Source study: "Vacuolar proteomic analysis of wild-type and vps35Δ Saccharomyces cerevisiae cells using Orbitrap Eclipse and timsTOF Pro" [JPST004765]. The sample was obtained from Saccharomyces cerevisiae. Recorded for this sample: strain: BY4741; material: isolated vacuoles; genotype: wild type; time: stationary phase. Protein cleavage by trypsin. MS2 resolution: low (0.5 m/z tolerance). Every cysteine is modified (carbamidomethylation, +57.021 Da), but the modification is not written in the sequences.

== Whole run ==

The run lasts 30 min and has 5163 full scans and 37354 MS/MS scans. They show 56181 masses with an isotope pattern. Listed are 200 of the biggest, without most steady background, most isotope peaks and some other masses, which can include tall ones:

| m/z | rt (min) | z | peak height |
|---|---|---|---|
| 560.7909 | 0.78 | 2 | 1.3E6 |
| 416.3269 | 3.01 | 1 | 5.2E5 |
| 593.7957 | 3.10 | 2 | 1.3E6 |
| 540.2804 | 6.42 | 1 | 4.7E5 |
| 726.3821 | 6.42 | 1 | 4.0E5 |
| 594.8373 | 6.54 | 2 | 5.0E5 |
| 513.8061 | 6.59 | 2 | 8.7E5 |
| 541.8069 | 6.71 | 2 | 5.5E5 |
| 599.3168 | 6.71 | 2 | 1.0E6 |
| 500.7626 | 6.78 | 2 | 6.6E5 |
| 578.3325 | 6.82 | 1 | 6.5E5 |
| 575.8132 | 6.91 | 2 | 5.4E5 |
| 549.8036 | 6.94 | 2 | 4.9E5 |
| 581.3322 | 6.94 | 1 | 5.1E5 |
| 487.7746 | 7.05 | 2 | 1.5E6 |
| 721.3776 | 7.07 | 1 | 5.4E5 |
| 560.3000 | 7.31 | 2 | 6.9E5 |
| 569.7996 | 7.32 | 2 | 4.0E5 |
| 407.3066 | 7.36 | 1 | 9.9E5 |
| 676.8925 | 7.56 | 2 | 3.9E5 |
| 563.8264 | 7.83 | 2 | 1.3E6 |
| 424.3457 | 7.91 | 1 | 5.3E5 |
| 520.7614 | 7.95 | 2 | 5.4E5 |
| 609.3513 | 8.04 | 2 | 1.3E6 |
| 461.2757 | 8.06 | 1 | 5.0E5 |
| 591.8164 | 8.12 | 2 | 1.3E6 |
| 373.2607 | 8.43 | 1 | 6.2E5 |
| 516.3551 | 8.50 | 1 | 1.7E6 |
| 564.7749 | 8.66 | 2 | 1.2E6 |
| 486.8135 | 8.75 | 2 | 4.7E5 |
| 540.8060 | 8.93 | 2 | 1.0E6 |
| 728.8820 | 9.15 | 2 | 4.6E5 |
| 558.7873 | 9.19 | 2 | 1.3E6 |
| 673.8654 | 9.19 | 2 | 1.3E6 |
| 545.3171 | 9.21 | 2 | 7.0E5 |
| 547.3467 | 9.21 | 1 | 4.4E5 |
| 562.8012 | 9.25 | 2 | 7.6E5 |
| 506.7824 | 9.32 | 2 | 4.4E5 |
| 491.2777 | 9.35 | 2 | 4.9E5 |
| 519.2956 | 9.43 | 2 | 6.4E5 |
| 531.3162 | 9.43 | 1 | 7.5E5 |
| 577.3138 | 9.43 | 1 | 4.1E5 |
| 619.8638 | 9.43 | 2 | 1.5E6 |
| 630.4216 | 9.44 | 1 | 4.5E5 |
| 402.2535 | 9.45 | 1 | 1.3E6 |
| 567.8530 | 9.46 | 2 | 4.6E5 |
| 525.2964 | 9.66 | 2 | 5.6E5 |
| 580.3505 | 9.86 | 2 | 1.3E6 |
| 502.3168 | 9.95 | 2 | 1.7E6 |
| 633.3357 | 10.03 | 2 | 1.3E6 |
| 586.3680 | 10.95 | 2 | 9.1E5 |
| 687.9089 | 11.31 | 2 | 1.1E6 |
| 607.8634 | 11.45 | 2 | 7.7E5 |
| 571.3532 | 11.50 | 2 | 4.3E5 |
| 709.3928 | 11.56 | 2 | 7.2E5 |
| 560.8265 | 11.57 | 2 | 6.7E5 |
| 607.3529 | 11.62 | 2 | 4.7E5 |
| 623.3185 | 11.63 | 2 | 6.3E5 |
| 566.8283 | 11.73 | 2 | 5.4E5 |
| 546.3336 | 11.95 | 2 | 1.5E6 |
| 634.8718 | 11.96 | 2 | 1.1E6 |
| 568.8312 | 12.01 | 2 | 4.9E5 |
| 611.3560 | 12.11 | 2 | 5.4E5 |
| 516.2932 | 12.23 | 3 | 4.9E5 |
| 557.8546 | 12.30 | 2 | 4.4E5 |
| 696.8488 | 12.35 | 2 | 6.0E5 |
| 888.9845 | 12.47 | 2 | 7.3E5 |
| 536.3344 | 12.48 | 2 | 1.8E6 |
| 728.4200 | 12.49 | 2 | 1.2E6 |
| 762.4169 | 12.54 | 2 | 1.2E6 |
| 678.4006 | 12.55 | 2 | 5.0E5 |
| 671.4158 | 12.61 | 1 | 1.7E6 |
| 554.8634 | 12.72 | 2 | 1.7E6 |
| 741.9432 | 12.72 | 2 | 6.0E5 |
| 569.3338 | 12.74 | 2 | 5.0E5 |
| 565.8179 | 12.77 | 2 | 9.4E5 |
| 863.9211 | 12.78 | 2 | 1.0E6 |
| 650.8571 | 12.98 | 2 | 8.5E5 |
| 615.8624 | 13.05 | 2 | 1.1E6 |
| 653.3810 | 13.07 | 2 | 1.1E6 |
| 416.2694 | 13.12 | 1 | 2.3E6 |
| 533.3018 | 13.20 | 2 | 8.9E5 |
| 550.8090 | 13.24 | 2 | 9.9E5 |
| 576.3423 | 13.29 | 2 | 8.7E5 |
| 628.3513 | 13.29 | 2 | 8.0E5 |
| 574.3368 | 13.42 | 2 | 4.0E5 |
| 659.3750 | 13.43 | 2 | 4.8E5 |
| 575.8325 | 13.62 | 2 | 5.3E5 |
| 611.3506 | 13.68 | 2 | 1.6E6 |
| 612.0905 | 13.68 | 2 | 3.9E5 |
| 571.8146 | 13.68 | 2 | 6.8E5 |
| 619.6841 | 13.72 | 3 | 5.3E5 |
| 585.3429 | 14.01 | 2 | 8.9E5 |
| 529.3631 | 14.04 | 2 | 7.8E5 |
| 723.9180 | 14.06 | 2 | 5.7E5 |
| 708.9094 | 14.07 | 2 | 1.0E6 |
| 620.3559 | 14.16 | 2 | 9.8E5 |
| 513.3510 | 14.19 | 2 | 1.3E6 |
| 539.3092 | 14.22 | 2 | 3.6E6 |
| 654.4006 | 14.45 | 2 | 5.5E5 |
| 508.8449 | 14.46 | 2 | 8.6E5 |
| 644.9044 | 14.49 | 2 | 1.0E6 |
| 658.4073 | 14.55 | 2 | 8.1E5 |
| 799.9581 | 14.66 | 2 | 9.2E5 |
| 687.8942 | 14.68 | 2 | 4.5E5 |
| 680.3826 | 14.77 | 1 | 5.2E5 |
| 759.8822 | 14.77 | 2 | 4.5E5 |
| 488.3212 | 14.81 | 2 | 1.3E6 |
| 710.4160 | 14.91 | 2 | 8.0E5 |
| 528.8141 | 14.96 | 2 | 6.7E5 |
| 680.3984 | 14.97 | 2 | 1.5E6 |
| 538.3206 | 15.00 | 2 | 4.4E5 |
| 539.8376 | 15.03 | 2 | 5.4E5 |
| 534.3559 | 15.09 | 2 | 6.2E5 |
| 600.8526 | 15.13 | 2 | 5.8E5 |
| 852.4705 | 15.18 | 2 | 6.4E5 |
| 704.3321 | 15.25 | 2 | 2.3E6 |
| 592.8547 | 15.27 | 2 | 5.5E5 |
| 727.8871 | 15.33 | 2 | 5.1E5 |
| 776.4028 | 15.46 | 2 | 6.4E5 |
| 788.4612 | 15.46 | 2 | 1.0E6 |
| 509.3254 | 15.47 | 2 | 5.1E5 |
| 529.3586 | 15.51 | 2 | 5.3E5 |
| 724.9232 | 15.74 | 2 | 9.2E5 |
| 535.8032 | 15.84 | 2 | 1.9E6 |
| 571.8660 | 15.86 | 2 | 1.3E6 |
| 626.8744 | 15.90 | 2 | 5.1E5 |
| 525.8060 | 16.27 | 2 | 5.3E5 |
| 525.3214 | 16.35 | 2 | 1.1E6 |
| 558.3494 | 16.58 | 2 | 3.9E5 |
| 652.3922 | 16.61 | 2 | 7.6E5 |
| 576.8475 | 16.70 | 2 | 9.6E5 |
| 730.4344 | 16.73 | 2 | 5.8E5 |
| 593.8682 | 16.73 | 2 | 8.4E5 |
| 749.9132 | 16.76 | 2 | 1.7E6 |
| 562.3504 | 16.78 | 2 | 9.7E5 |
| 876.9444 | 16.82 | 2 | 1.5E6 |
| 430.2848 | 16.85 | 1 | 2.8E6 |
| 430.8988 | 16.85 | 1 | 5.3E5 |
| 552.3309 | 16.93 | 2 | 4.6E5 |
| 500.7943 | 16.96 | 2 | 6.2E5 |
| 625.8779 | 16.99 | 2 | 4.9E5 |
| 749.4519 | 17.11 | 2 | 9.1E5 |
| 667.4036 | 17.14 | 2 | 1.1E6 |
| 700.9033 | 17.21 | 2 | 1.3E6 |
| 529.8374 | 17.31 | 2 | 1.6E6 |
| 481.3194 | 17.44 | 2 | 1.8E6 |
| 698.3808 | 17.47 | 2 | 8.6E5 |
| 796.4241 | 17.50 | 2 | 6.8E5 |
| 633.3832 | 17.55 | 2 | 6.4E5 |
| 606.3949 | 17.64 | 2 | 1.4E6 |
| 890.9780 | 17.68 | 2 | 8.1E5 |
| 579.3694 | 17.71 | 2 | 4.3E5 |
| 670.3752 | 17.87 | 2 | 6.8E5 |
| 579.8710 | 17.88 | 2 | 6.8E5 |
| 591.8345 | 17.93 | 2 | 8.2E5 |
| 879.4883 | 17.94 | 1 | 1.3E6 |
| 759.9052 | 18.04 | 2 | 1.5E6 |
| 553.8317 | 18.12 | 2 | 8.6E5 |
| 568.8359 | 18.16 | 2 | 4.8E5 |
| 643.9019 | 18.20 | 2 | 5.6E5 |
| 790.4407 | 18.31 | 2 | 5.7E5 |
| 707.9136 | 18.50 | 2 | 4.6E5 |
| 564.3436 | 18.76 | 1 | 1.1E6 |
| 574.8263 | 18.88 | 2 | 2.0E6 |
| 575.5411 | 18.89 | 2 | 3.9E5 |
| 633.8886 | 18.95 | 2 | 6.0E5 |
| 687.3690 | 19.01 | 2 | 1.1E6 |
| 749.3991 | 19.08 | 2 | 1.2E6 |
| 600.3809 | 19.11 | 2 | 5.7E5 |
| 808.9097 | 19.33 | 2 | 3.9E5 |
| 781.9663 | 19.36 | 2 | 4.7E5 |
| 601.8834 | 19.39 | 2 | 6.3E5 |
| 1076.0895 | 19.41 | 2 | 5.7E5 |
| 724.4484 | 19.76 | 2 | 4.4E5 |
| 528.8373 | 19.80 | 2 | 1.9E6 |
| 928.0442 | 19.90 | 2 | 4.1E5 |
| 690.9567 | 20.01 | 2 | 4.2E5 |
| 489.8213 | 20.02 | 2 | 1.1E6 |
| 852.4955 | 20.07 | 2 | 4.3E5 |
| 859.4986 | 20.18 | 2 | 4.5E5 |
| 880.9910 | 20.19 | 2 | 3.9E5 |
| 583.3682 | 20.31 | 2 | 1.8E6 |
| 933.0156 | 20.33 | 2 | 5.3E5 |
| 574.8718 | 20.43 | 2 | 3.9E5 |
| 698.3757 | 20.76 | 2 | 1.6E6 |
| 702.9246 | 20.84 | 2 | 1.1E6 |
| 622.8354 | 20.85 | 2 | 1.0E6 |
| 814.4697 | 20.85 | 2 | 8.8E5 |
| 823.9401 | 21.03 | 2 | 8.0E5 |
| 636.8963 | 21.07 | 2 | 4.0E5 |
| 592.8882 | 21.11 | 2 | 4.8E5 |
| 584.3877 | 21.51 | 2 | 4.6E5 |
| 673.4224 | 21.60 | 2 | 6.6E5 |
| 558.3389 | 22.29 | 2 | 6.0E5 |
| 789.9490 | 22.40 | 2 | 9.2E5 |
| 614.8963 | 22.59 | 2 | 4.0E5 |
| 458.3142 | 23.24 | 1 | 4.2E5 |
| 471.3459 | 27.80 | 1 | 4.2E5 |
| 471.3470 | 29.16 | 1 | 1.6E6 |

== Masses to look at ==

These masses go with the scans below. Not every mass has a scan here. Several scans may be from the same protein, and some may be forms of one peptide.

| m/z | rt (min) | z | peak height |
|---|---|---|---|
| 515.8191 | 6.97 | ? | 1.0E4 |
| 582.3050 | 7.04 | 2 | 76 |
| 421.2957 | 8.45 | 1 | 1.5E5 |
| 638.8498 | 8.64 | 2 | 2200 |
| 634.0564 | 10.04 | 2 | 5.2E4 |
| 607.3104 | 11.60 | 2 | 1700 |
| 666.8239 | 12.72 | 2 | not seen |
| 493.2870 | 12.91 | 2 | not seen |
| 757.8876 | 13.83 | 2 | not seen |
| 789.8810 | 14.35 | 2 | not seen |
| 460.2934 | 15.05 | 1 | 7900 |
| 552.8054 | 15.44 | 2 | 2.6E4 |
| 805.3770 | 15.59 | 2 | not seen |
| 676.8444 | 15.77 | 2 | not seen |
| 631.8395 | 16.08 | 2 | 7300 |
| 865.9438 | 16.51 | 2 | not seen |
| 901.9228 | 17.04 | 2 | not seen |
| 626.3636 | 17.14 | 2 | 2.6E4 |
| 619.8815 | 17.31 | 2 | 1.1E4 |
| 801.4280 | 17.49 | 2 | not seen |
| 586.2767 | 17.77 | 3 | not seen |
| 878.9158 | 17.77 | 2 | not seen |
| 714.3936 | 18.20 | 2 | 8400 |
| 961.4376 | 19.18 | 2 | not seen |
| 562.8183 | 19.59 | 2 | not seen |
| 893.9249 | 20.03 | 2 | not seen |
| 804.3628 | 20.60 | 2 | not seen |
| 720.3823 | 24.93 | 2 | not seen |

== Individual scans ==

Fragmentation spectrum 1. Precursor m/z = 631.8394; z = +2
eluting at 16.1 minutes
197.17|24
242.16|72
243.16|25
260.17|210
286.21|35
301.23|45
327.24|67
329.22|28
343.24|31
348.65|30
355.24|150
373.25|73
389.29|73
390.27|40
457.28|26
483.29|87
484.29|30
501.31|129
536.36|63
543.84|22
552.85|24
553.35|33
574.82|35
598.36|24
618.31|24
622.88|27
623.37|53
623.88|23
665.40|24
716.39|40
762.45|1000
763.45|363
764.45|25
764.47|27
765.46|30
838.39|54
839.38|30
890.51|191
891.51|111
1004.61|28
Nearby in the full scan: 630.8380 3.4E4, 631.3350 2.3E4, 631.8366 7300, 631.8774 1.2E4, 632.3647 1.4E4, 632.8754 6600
Peptide call: SATLQPEFITR
ID confidence: firm
Not ruled out: none close
Protein: Vacuolar zinc transporter COT1 (COT1, P32798)
Assigned peaks:
ion	m/z
b3-18	242.16
b3	260.17
b4-18	355.24
b4	373.25
y3	389.29
b5-18	483.29
b5	501.31
y4	536.36
y9^2+	552.85
b6	598.36
parent-18^2+	622.88
y5	665.40
y6	762.45
y6 M+1	763.45
y7	890.51
y7 M+1	891.51

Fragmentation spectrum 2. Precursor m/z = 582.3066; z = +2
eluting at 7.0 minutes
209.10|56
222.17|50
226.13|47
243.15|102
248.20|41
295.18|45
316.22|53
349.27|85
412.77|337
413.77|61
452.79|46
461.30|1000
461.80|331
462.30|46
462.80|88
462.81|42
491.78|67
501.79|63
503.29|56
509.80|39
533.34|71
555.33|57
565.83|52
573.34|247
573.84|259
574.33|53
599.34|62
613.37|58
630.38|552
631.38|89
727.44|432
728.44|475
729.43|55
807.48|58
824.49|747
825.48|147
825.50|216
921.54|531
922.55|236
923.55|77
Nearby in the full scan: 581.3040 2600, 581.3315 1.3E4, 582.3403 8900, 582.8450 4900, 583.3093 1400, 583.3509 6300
Peptide call: QNPPPPPSTTK
ID confidence: firm
Not ruled out: none close
Protein: Sphingolipid long chain base-responsive protein PIL1 (PIL1, P53252)
Assigned peaks:
ion	m/z
b2-17	226.13
b2	243.15
y2	248.20
y3	349.27
y8^2+	412.77
y9^2+	461.30
y5	533.34
parent-18^2+	573.34
y6	630.38
b6	631.38
y7	727.44
b7	728.44
b7 M+1	729.43
y8-17	807.48
y8	824.49
y8 M+1	825.48
y9	921.54
y9 M+1	922.55

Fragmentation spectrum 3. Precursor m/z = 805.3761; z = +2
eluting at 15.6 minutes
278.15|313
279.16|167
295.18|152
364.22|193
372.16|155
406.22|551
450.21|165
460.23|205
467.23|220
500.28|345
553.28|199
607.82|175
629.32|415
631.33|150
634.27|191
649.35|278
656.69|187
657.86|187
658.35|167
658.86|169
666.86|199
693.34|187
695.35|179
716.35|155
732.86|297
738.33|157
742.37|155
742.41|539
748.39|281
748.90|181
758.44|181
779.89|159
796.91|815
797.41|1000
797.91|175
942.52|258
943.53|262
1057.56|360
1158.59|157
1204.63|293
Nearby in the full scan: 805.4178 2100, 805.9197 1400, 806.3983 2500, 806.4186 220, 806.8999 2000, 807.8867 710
Peptide call: NYQFDSIIEHSEK
ID confidence: firm
Not ruled out: none close
Protein: Sphingolipid long chain base-responsive protein PIL1 (PIL1, P53252)
Assigned peaks:
ion	m/z
b2	278.15
b3	406.22
y4	500.28
b4	553.28
y5	629.32
y11-18^2+	657.86
y11^2+	666.86
b6-17	738.33
y6	742.41
y12^2+	748.39
y8	942.52
y9	1057.56
y10	1204.63

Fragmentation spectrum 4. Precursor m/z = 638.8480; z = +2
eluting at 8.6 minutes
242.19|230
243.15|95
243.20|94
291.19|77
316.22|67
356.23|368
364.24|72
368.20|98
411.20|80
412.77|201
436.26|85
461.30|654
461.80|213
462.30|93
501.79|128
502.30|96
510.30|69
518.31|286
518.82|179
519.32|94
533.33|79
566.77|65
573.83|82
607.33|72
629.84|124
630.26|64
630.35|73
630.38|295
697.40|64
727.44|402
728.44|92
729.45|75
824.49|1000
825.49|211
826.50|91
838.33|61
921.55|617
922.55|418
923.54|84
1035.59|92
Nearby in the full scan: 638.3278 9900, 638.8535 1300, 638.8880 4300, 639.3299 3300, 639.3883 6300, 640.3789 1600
Relative to scan 2, the neutral mass is about 113.08 Da heavier. Recurring here: scan 2's y7, y8, y8^2+, y9 and y9^2+. Shifted by that mass: that scan's b2 to 356.23 (b3 here).
Peptide call: LQNPPPPPSTTK
ID confidence: firm
Not ruled out: none close
Protein: Sphingolipid long chain base-responsive protein PIL1 (PIL1, P53252)
Assigned peaks:
ion	m/z
b2	242.19
b3	356.23
y7^2+	364.24
y8^2+	412.77
y4 or b4-17	436.26
y9^2+	461.30
y10^2+	518.31
parent-18^2+	629.84
y7	727.44
y7 M+1	728.44
y8	824.49
y8 M+1	825.49
y9	921.55
y9 M+1	922.55
y10	1035.59

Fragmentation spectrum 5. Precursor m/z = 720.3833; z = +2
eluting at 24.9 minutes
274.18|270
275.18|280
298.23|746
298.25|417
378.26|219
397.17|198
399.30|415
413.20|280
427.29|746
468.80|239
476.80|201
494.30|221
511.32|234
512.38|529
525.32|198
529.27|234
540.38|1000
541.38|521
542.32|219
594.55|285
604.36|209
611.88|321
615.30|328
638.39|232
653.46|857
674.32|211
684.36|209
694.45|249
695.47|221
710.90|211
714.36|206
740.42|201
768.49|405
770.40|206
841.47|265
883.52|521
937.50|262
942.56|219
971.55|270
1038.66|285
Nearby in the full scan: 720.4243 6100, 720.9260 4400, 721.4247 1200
Peptide call: ALLELLDDSPVTPG
ID confidence: firm
Not ruled out: none close
Protein: Sphingolipid long chain base-responsive protein PIL1 (PIL1, P53252) (or a close relative)
Assigned peaks:
ion	m/z
y3	274.18
b3	298.23
a4	399.30
b4	427.29
a5	512.38
b5	540.38
b6	653.46
b7	768.49
b8	883.52
a9	942.56

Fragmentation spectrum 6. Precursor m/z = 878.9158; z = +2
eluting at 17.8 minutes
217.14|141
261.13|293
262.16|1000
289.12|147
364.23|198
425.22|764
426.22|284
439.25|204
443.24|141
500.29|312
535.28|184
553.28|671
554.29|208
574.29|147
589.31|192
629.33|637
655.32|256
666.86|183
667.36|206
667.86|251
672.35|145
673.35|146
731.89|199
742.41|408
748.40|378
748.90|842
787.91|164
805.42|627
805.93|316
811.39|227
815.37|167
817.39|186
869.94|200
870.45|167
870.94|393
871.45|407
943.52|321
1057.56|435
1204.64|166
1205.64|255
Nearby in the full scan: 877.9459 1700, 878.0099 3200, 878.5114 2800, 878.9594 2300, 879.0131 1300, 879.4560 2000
Against scan 3, the neutral mass is about 147.08 Da heavier. Recurring here: scan 3's y4, y5, y6, y9, y10, y11^2+ and y12^2+. Moved by the same mass: that scan's b2 to 425.22 (b3 here), b3 to 553.28 (b4 here).
Peptide call: FNYQFDSIIEHSEK
ID confidence: good
Not ruled out: none close
Protein: Sphingolipid long chain base-responsive protein PIL1 (PIL1, P53252)
Assigned peaks:
ion	m/z
b2	262.16
b3	425.22
b3 M+1	426.22
y4	500.29
b4-18	535.28
b4	553.28
b4 M+1	554.29
y5	629.33
y11^2+	666.86
a5	672.35
y6	742.41
y12^2+	748.40
y13^2+	805.42
b6	815.37
parent-18^2+	869.94
y9	1057.56
y10	1204.64

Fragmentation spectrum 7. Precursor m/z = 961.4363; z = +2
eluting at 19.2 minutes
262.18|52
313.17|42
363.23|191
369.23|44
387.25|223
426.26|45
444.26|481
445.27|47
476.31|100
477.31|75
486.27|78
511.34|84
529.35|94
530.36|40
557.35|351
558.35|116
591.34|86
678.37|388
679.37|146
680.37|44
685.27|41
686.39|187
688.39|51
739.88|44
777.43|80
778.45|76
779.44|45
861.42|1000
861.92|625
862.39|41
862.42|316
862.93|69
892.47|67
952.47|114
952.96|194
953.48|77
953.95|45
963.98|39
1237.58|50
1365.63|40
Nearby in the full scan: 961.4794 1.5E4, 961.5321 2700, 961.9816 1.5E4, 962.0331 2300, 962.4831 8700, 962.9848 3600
Peptide call: SIWGLENDDDVSDITDK
ID confidence: firm
Not ruled out: none close
Protein: Sphingolipid long chain base-responsive protein PIL1 (PIL1, P53252)
Assigned peaks:
ion	m/z
y2	262.18
y3	363.23
b3-18	369.23
b3	387.25
b4-18	426.26
b4	444.26
b4 M+1	445.27
y4	476.31
a5	529.35
b5	557.35
b5 M+1	558.35
y5	591.34
y6	678.37
y6 M+1	679.37
b6	686.39
y13^2+	739.88
y7	777.43
y15^2+	861.42
y8	892.47
parent-18^2+	952.47
y12	1365.63

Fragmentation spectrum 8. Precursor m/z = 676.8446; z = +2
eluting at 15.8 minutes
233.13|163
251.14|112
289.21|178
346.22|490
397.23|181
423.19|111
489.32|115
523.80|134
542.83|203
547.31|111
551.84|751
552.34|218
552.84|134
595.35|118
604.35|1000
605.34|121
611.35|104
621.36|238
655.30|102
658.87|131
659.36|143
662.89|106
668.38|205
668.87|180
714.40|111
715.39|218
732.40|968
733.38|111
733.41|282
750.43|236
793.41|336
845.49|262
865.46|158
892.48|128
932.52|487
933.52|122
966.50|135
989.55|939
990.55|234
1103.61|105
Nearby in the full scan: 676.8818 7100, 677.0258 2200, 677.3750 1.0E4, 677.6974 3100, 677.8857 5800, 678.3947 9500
Peptide call: YSLGSLQDSINR
ID confidence: firm
Not ruled out: none close
Protein: Serine/threonine-protein kinase ENV7 (ENV7, Q12003)
Assigned peaks:
ion	m/z
b2-18	233.13
b2	251.14
y2	289.21
b3-18	346.22
y7^2+	423.19
y4	489.32
y10^2+	551.84
y11^2+	595.35
y5	604.35
y5 M+1	605.34
b6	621.36
y6-18	714.40
y6-17	715.39
y6	732.40
y6 M+1	733.38
y7	845.49
y8	932.52
y9	989.55
y9 M+1	990.55

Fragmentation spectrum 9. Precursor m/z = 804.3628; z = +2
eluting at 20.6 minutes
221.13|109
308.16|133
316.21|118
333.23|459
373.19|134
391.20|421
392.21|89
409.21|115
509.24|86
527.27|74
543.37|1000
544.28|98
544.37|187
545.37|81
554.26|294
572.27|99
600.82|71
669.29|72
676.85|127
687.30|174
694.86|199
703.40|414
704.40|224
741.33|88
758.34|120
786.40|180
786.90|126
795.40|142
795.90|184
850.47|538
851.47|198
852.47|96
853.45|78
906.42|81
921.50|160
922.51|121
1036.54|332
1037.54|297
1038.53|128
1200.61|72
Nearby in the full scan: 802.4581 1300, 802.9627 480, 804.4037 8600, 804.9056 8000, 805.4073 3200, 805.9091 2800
Peptide call: GNLRDFM[+15.9949]DAYYAR
ID confidence: fair
Not ruled out: GNLRDFM[+15.9949]ADYYAR (speculative)
Two adjacent residues could be the other way round.
Protein: Protein GAL3 (GAL3, P13045), if the peptide is right
Assigned peaks for the first candidate:
ion	m/z
y3-18	391.20
y3-18 M+1	392.21
y3	409.21
y4-18	554.26
y4	572.27
b6	703.40
b6 M+1	704.40
y6-17	741.33
y6	758.34
parent-18^2+	795.40
b7	850.47
b7 M+1	851.47
b9	1036.54

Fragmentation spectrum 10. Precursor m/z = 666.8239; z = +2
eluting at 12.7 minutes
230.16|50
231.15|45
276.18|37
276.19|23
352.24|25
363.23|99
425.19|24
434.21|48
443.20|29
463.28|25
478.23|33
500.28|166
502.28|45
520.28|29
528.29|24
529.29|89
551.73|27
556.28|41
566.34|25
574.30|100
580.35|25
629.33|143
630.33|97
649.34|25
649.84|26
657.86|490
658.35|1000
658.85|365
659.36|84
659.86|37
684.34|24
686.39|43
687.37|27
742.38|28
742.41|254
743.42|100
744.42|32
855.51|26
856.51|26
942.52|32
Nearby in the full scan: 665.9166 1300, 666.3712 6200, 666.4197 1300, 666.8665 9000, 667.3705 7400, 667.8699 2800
Against scan 3, this peptide measures about 277.10 Da lighter. Recurring here: that scan's y4, y5 and y6.
Peptide call: QFDSIIEHSEK
ID confidence: firm
Not ruled out: none close
Protein: Sphingolipid long chain base-responsive protein PIL1 (PIL1, P53252)
Assigned peaks:
ion	m/z
y3 or a3	363.23
b4	478.23
y4	500.28
y9^2+ or b9^2+	529.29
b5-17	574.30
y5	629.33
parent-18^2+	657.86
b6-18	686.39
y6	742.41
y6 M+1	743.42
y7	855.51

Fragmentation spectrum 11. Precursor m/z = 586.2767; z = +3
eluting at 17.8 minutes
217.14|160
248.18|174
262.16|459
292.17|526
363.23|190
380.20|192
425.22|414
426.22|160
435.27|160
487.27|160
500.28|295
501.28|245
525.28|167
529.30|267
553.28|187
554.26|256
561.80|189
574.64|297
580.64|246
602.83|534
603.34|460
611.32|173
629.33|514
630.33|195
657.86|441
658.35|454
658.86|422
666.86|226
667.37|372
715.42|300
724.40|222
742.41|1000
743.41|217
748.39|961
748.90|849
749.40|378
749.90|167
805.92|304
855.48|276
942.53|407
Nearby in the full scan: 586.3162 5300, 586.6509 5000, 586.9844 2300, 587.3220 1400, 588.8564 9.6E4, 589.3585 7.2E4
Same neutral mass as scan 6, at another charge and at about the same time. Shared peaks include scan 6's b2, b3, b4, y4, y5, y6, y11^2+ and y12^2+.
Peptide call: FNYQFDSIIEHSEK
ID confidence: firm
Not ruled out: none close
Protein: Sphingolipid long chain base-responsive protein PIL1 (PIL1, P53252)
Assigned peaks:
ion	m/z
b2	262.16
y3	363.23
b3	425.22
b3 M+1	426.22
y4	500.28
a4	525.28
y9^2+	529.30
b4	553.28
parent-18^3+	580.64
y10^2+	602.83
y5-18	611.32
y5	629.33
y5 M+1	630.33
y11^2+	666.86
y6-18	724.40
y6	742.41
y6 M+1	743.41
y12^2+	748.39
y7	855.48
y8	942.53

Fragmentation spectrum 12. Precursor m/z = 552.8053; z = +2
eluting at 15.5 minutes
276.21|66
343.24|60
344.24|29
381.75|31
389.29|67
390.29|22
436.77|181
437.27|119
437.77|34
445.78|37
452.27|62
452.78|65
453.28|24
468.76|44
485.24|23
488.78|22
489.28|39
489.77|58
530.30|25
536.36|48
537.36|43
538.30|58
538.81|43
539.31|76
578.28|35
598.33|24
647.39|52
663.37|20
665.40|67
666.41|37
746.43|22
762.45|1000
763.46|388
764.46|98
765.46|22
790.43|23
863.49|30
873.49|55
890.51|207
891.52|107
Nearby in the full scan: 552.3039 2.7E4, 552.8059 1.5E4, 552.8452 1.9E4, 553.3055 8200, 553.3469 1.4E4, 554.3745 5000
Compared with scan 1, this peptide measures about 158.07 Da lighter. Shared peaks include that scan's y3, y4, y5, y6 and y7. Moved by the same mass: that scan's b5 to 343.24 (b3 here).
Peptide call: TLQPEFITR
ID confidence: firm
Not ruled out: none close
Protein: Vacuolar zinc transporter COT1 (COT1, P32798)
Assigned peaks:
ion	m/z
y2	276.21
b3	343.24
y6^2+	381.75
y3	389.29
y3 M+1	390.29
y7-18^2+	436.77
y7^2+	445.78
y4	536.36
y5-18	647.39
y5	665.40
y5 M+1	666.41
y6	762.45
y6 M+1	763.46
y7-17	873.49
y7	890.51
y7 M+1	891.52

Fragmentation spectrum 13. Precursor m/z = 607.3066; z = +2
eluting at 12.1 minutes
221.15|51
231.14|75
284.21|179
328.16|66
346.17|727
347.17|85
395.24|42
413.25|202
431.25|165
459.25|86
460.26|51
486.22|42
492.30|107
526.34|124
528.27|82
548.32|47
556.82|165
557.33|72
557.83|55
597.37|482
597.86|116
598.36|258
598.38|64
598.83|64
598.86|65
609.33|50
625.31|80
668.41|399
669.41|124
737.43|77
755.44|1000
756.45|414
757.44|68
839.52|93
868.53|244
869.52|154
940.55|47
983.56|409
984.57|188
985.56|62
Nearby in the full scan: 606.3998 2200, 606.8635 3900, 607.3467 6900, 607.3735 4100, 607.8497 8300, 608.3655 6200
Peptide call: TEDLSAALEHK
ID confidence: firm
Not ruled out: none close
Protein: Regulator of V-ATPase in vacuolar membrane protein 1 (RAV1, P47104)
Assigned peaks:
ion	m/z
b2	231.14
y2	284.21
b3-18	328.16
b3	346.17
y3-18	395.24
y3	413.25
a4	431.25
b4	459.25
y9^2+	492.30
y4	526.34
b5-18	528.27
y10^2+	556.82
y5	597.37
y6	668.41
y6 M+1	669.41
y7-18	737.43
y7	755.44
y7 M+1	756.45
y8	868.53
y8 M+1	869.52
y9	983.56
y9 M+1	984.57

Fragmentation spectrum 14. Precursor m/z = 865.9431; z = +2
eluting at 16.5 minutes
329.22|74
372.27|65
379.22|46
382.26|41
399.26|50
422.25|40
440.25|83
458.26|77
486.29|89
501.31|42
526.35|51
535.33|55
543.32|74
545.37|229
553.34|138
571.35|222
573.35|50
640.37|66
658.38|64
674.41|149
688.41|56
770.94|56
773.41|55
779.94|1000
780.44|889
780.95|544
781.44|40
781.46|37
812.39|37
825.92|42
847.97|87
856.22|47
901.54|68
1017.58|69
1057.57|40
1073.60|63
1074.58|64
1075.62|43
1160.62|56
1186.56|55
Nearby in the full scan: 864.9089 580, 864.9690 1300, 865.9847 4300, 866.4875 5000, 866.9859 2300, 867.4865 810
Peptide call: ATPSTLSGDQVEGDLLK
ID confidence: firm
Not ruled out: none close
Protein: Vacuolar zinc transporter COT1 (COT1, P32798)
Assigned peaks:
ion	m/z
a4	329.22
b5-18	440.25
b5	458.26
a6	543.32
y5	545.37
b6-18	553.34
b6	571.35
b7-18	640.37
b7	658.38
y6	674.41
y7	773.41
y15^2+	779.94
b9-18	812.39
y8	901.54
b11	1057.57
y10	1073.60
y11	1160.62
b12	1186.56

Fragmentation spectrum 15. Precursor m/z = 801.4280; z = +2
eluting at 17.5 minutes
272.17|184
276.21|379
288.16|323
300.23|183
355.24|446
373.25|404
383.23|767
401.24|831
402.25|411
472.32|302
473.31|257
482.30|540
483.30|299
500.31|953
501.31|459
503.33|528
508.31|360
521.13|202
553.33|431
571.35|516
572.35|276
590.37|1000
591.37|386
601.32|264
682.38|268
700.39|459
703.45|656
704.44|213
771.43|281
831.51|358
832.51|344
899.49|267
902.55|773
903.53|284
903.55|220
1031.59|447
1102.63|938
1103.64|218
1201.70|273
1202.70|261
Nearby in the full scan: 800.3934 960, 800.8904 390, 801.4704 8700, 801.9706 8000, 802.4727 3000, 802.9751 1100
Peptide call: AESLVAEAQLSNITR
ID confidence: firm
Not ruled out: none close
Protein: Sphingolipid long chain base-responsive protein PIL1 (PIL1, P53252) (or a close relative)
Assigned peaks:
ion	m/z
y2	276.21
b3	288.16
a4	373.25
b4-18	383.23
b4	401.24
a5	472.32
b5-18	482.30
b5	500.31
y4	503.33
b6-18	553.33
b6	571.35
y5	590.37
y5 M+1	591.37
y11^2+	601.32
b7-18	682.38
b7	700.39
y6	703.45
y6 M+1	704.44
b8	771.43
y7	831.51
b9	899.49
y8	902.55
y8 M+1	903.53
y9	1031.59
y10	1102.63
y10 M+1	1103.64
y11	1201.70
y11 M+1	1202.70

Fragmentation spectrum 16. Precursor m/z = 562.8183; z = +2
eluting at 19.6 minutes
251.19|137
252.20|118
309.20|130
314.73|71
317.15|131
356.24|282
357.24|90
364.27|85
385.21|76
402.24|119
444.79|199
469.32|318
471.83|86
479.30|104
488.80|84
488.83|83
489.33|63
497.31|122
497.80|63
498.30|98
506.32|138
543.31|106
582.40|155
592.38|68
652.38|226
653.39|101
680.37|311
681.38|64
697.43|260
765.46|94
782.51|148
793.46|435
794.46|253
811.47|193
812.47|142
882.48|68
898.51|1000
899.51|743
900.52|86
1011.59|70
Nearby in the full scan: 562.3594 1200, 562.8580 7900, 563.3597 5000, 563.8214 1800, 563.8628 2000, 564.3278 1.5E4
Peptide call: ILSNDILHLS
ID confidence: firm
Not ruled out: none close
Protein: Regulator of V-ATPase in vacuolar membrane protein 1 (RAV1, P47104)
Assigned peaks:
ion	m/z
y3	356.24
y3 M+1	357.24
y4	469.32
y9^2+	506.32
b5	543.31
y5	582.40
y6	697.43
y7-18	793.46
y7	811.47
y8	898.51
y9	1011.59

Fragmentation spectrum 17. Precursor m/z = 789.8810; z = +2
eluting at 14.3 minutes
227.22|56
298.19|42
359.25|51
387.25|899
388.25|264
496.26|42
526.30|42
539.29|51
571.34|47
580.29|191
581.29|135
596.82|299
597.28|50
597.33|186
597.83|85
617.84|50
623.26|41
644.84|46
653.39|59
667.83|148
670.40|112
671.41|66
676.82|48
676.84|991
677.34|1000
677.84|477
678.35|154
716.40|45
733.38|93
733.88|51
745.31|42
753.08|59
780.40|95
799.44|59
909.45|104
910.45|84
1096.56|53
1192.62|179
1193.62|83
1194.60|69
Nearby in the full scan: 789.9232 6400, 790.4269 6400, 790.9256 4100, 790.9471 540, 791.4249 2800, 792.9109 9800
Peptide call: IICPSVESISNGM[+15.9949]R
ID confidence: firm
Not ruled out: none close
Protein: Serine/threonine-protein kinase ENV7 (ENV7, Q12003)
Assigned peaks:
ion	m/z
b2	227.22
a3	359.25
b3	387.25
b3 M+1	388.25
y10-18^2+	539.29
b5	571.34
y5	580.29
y11^2+	596.82
b6-17	653.39
y12-18^2+	667.83
b6	670.40
y12^2+	676.84
y13^2+	733.38
y7	780.40
b7	799.44
y8	909.45
y11	1192.62
y11 M+1	1193.62

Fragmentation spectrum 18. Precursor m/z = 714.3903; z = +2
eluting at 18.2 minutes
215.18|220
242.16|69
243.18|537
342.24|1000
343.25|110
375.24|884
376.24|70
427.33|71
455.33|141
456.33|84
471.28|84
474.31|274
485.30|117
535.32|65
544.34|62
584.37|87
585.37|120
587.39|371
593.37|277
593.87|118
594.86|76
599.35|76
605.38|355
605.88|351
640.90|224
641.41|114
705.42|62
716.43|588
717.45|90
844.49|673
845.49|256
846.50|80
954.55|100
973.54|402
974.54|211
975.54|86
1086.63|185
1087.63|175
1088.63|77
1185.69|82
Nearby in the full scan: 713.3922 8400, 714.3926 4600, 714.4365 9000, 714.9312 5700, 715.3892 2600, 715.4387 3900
Peptide call: IEVLEQELVRAE
ID confidence: firm
Not ruled out: none close
Protein: Sphingolipid long chain base-responsive protein PIL1 (PIL1, P53252)
Assigned peaks:
ion	m/z
a2	215.18
b2	243.18
b3	342.24
y3	375.24
y3 M+1	376.24
a4	427.33
b4	455.33
y4	474.31
b5	584.37
y5	587.39
y10^2+	593.37
b10^2+	605.38
b11^2+	640.90
parent-18^2+	705.42
y6	716.43
y6 M+1	717.45
y7	844.49
y7 M+1	845.49
b8	954.55
y8	973.54
y8 M+1	974.54
y9	1086.63
y10	1185.69

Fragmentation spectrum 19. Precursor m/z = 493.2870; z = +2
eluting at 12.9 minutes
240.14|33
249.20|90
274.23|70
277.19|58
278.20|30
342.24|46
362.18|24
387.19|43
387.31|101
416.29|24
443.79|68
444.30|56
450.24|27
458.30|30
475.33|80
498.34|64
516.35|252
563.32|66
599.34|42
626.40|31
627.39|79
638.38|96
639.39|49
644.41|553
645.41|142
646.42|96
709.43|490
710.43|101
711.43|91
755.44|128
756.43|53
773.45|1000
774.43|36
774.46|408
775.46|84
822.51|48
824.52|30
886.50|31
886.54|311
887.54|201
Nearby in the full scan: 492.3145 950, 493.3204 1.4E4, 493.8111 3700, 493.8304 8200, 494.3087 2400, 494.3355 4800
Peptide call: VLEQELVR
ID confidence: firm
Not ruled out: none close
Protein: Sphingolipid long chain base-responsive protein PIL1 (PIL1, P53252) (or a close relative)
Assigned peaks:
ion	m/z
y2	274.23
b3	342.24
y3	387.31
y7^2+	443.79
y4-18	498.34
y4	516.35
b5	599.34
y5-18	626.40
y5-17	627.39
y5	644.41
y5 M+1	645.41
y6-18	755.44
y6	773.45
y6 M+1	774.43
y7	886.54
y7 M+1	887.54

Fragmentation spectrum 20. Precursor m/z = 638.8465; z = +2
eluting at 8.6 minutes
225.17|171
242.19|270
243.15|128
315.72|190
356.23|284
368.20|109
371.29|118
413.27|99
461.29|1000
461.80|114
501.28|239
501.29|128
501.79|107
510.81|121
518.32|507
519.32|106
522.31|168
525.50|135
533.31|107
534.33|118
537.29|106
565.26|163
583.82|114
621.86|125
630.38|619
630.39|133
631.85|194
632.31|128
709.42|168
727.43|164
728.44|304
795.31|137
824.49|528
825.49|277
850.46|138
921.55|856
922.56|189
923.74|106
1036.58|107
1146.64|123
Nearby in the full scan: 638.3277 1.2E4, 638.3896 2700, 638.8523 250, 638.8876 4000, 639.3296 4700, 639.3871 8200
Same precursor as scan 4 and at about the same time. Recurring here: that scan's b2, b3, y7, y8, y9, y9^2+ and y10^2+.
Peptide call: LQNPPPPPSTTK
ID confidence: firm
Not ruled out: none close
Protein: Sphingolipid long chain base-responsive protein PIL1 (PIL1, P53252)
Assigned peaks:
ion	m/z
b2-17	225.17
b2	242.19
y6^2+	315.72
b3	356.23
y9^2+	461.29
y10^2+	518.32
a5	522.31
y5 or b5-17	533.31
y6	630.38
y7-18	709.42
y7	727.43
y8	824.49
y8 M+1	825.49
y9	921.55
y9 M+1	922.56
y11-17	1146.64

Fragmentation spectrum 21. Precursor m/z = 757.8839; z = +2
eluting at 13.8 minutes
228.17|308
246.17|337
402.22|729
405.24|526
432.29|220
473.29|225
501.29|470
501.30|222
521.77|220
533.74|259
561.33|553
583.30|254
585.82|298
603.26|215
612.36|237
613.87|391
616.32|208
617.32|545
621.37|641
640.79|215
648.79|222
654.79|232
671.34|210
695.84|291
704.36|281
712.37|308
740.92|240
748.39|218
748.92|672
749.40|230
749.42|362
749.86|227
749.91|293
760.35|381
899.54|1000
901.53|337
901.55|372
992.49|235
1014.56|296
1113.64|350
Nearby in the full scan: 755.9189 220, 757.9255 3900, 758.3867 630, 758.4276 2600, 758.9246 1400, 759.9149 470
Peptide call: CIQVDPIQRPTTS
ID confidence: firm
Not ruled out: none close
Protein: Serine/threonine-protein kinase ENV7 (ENV7, Q12003)
Assigned peaks:
ion	m/z
a2	246.17
b3	402.22
y4	405.24
a4	473.29
b4	501.29
y5	561.33
y11-18^2+	612.36
b5	616.32
y11^2+	621.37
y6-18	671.34
parent-18^2+	748.92
y8	899.54
y9	1014.56
y10	1113.64

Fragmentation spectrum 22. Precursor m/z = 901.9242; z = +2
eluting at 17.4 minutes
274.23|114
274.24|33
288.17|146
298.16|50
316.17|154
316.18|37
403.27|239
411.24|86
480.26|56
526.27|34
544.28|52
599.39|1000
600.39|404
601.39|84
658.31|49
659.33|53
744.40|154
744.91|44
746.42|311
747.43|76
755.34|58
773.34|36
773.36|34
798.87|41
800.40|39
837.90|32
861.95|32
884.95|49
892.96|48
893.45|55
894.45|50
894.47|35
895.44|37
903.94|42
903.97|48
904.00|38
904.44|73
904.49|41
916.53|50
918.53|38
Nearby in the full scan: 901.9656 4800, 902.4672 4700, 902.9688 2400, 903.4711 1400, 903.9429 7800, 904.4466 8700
Peptide call: EWIDNDNGLM[+15.9949]PVEVR
ID confidence: firm
Not ruled out: none close
Protein: PMA1 stabilization in the Golgi protein 1 (PSG1, P36081)
Assigned peaks:
ion	m/z
y2	274.23
a2	288.17
b2-18	298.16
b2	316.17
y3	403.27
b3-18	411.24
b4-18	526.27
b4	544.28
y5	599.39
y5 M+1	600.39
b5	658.31
y13^2+	744.40
y6	746.42
y6 M+1	747.43
b6-18	755.34
b6	773.34
parent-18^2+	892.96
y8	916.53

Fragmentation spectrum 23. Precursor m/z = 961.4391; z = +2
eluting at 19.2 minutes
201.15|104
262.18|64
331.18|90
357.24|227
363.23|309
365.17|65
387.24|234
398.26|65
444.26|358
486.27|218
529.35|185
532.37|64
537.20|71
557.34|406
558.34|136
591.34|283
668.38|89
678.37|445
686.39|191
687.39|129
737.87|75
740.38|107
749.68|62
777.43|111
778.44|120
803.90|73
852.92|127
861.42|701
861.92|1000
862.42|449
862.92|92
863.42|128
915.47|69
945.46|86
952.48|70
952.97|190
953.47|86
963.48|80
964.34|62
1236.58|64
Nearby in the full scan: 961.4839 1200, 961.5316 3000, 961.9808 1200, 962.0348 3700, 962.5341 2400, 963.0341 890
Same precursor as scan 7 and at about the same time. Recurring here: that scan's b5, b6, y2, y3, y5, y6, y7 and y15^2+.
Peptide call: SIWGLENDDDVSDITDK
ID confidence: firm
Not ruled out: none close
Protein: Sphingolipid long chain base-responsive protein PIL1 (PIL1, P53252)
Assigned peaks:
ion	m/z
b2	201.15
y2	262.18
y3	363.23
b3	387.24
b4	444.26
a5	529.35
b5	557.34
b5 M+1	558.34
y5	591.34
b6-18	668.38
y6	678.37
b6	686.39
y7	777.43
y15^2+	861.42
b8	915.47
parent-18^2+	952.48
y11	1236.58

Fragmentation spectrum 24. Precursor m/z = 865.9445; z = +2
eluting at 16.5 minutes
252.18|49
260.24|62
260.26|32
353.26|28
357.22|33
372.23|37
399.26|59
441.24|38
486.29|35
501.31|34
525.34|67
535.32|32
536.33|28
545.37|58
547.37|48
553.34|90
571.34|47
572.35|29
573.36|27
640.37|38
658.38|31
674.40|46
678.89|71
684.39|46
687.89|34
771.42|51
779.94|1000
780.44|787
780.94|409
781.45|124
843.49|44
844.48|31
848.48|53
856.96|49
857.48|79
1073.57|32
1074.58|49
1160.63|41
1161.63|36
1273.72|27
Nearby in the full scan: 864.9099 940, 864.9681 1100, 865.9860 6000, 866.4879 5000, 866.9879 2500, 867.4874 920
Same precursor as scan 14 and at about the same time. Recurring here: that scan's b6, b7, y5, y6, y10, y11 and y15^2+.
Peptide call: ATPSTLSGDQVEGDLLK
ID confidence: firm
Not ruled out: none close
Protein: Vacuolar zinc transporter COT1 (COT1, P32798)
Assigned peaks:
ion	m/z
b3-18	252.18
y2	260.24
b4	357.22
b5-17	441.24
y5	545.37
b6-18	553.34
b6	571.34
b7-18	640.37
b7	658.38
y6	674.40
y13^2+	687.89
y15^2+	779.94
parent-18^2+	856.96
y10	1073.57
y11	1160.63
y11 M+1	1161.63
y12	1273.72

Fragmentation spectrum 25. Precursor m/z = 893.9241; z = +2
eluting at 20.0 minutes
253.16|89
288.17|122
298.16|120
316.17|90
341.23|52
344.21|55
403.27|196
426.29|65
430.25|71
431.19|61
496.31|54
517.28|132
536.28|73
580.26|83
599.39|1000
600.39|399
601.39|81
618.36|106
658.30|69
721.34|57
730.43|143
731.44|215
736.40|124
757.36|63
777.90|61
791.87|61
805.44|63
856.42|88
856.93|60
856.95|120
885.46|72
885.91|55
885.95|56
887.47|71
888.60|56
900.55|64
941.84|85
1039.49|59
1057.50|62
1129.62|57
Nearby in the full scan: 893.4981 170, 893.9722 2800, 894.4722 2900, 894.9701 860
Relative to scan 22, this peptide measures about 16.00 Da lighter. Recurring here: scan 22's b2, b5, y3 and y5. Shifted by that mass, divided by the ion's charge: that scan's y6 to 730.43, y8 to 900.55, y13^2+ to 736.40.
Peptide call: EWIDNDNGLMPVEVR
ID confidence: good
Not ruled out: none close
Protein: PMA1 stabilization in the Golgi protein 1 (PSG1, P36081)
Assigned peaks:
ion	m/z
a2	288.17
b2-18	298.16
b2	316.17
y3	403.27
y5	599.39
y5 M+1	600.39
b5	658.30
y6	730.43
y13^2+	736.40
b7	887.47
y8	900.55
b9-18	1039.49
b9	1057.50
y10	1129.62

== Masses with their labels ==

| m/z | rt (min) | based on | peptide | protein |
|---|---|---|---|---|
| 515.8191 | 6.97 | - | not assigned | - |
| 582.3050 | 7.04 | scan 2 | QNPPPPPSTTK | PIL1 |
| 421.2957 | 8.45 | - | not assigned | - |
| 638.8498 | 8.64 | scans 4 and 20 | LQNPPPPPSTTK | PIL1 |
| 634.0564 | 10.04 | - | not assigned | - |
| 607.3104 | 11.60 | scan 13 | TEDLSAALEHK | RAV1 |
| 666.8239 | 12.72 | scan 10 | QFDSIIEHSEK | PIL1 |
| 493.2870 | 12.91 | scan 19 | VLEQELVR | PIL1 (or a close relative) |
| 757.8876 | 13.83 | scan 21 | CIQVDPIQRPTTS | ENV7 |
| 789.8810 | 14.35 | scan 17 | IICPSVESISNGM[+15.9949]R | ENV7 |
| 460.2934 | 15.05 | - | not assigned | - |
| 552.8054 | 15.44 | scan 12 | TLQPEFITR | COT1 |
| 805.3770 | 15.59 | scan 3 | NYQFDSIIEHSEK | PIL1 |
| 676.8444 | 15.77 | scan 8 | YSLGSLQDSINR | ENV7 |
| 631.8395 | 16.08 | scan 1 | SATLQPEFITR | COT1 |
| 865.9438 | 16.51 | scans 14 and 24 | ATPSTLSGDQVEGDLLK | COT1 |
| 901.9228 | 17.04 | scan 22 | EWIDNDNGLM[+15.9949]PVEVR | PSG1 |
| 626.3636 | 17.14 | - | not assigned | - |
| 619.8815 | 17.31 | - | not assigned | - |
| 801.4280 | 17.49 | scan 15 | AESLVAEAQLSNITR | PIL1 (or a close relative) |
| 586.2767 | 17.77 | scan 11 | FNYQFDSIIEHSEK | PIL1 |
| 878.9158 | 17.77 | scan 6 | FNYQFDSIIEHSEK | PIL1 |
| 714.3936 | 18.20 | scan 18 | IEVLEQELVRAE | PIL1 |
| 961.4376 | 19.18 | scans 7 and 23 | SIWGLENDDDVSDITDK | PIL1 |
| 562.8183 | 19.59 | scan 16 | ILSNDILHLS | RAV1 |
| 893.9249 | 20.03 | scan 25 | EWIDNDNGLMPVEVR | PSG1 |
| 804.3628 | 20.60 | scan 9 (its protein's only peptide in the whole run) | GNLRDFM[+15.9949]DAYYAR (uncertain) | GAL3, if the peptide is right (rests on one peptide) |
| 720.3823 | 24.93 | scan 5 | ALLELLDDSPVTPG | PIL1 (or a close relative) |

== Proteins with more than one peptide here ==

- Scans 1, 12, 14 and 24: 3 peptides of Vacuolar zinc transporter COT1 (COT1, P32798). These scans cover residues 306-322 and 375-385 of its 439 residues.
- Scans 2, 3, 4, 5, 6, 7, 10, 11, 15, 18, 19, 20 and 23: 10 peptides of Sphingolipid long chain base-responsive protein PIL1 (PIL1, P53252). These scans cover residues 18-29, 87-103, 166-192, 199-212 and 222-235 of its 339 residues. 3 of the peptides could also come from a close relative.
- Scans 8, 17 and 21: 3 peptides of Serine/threonine-protein kinase ENV7 (ENV7, Q12003). These scans cover residues 71-84, 122-133 and 341-353 of its 364 residues.
- Scans 13 and 16: 2 peptides of Regulator of V-ATPase in vacuolar membrane protein 1 (RAV1, P47104). These scans cover residues 371-381 and 741-750 of its 1357 residues.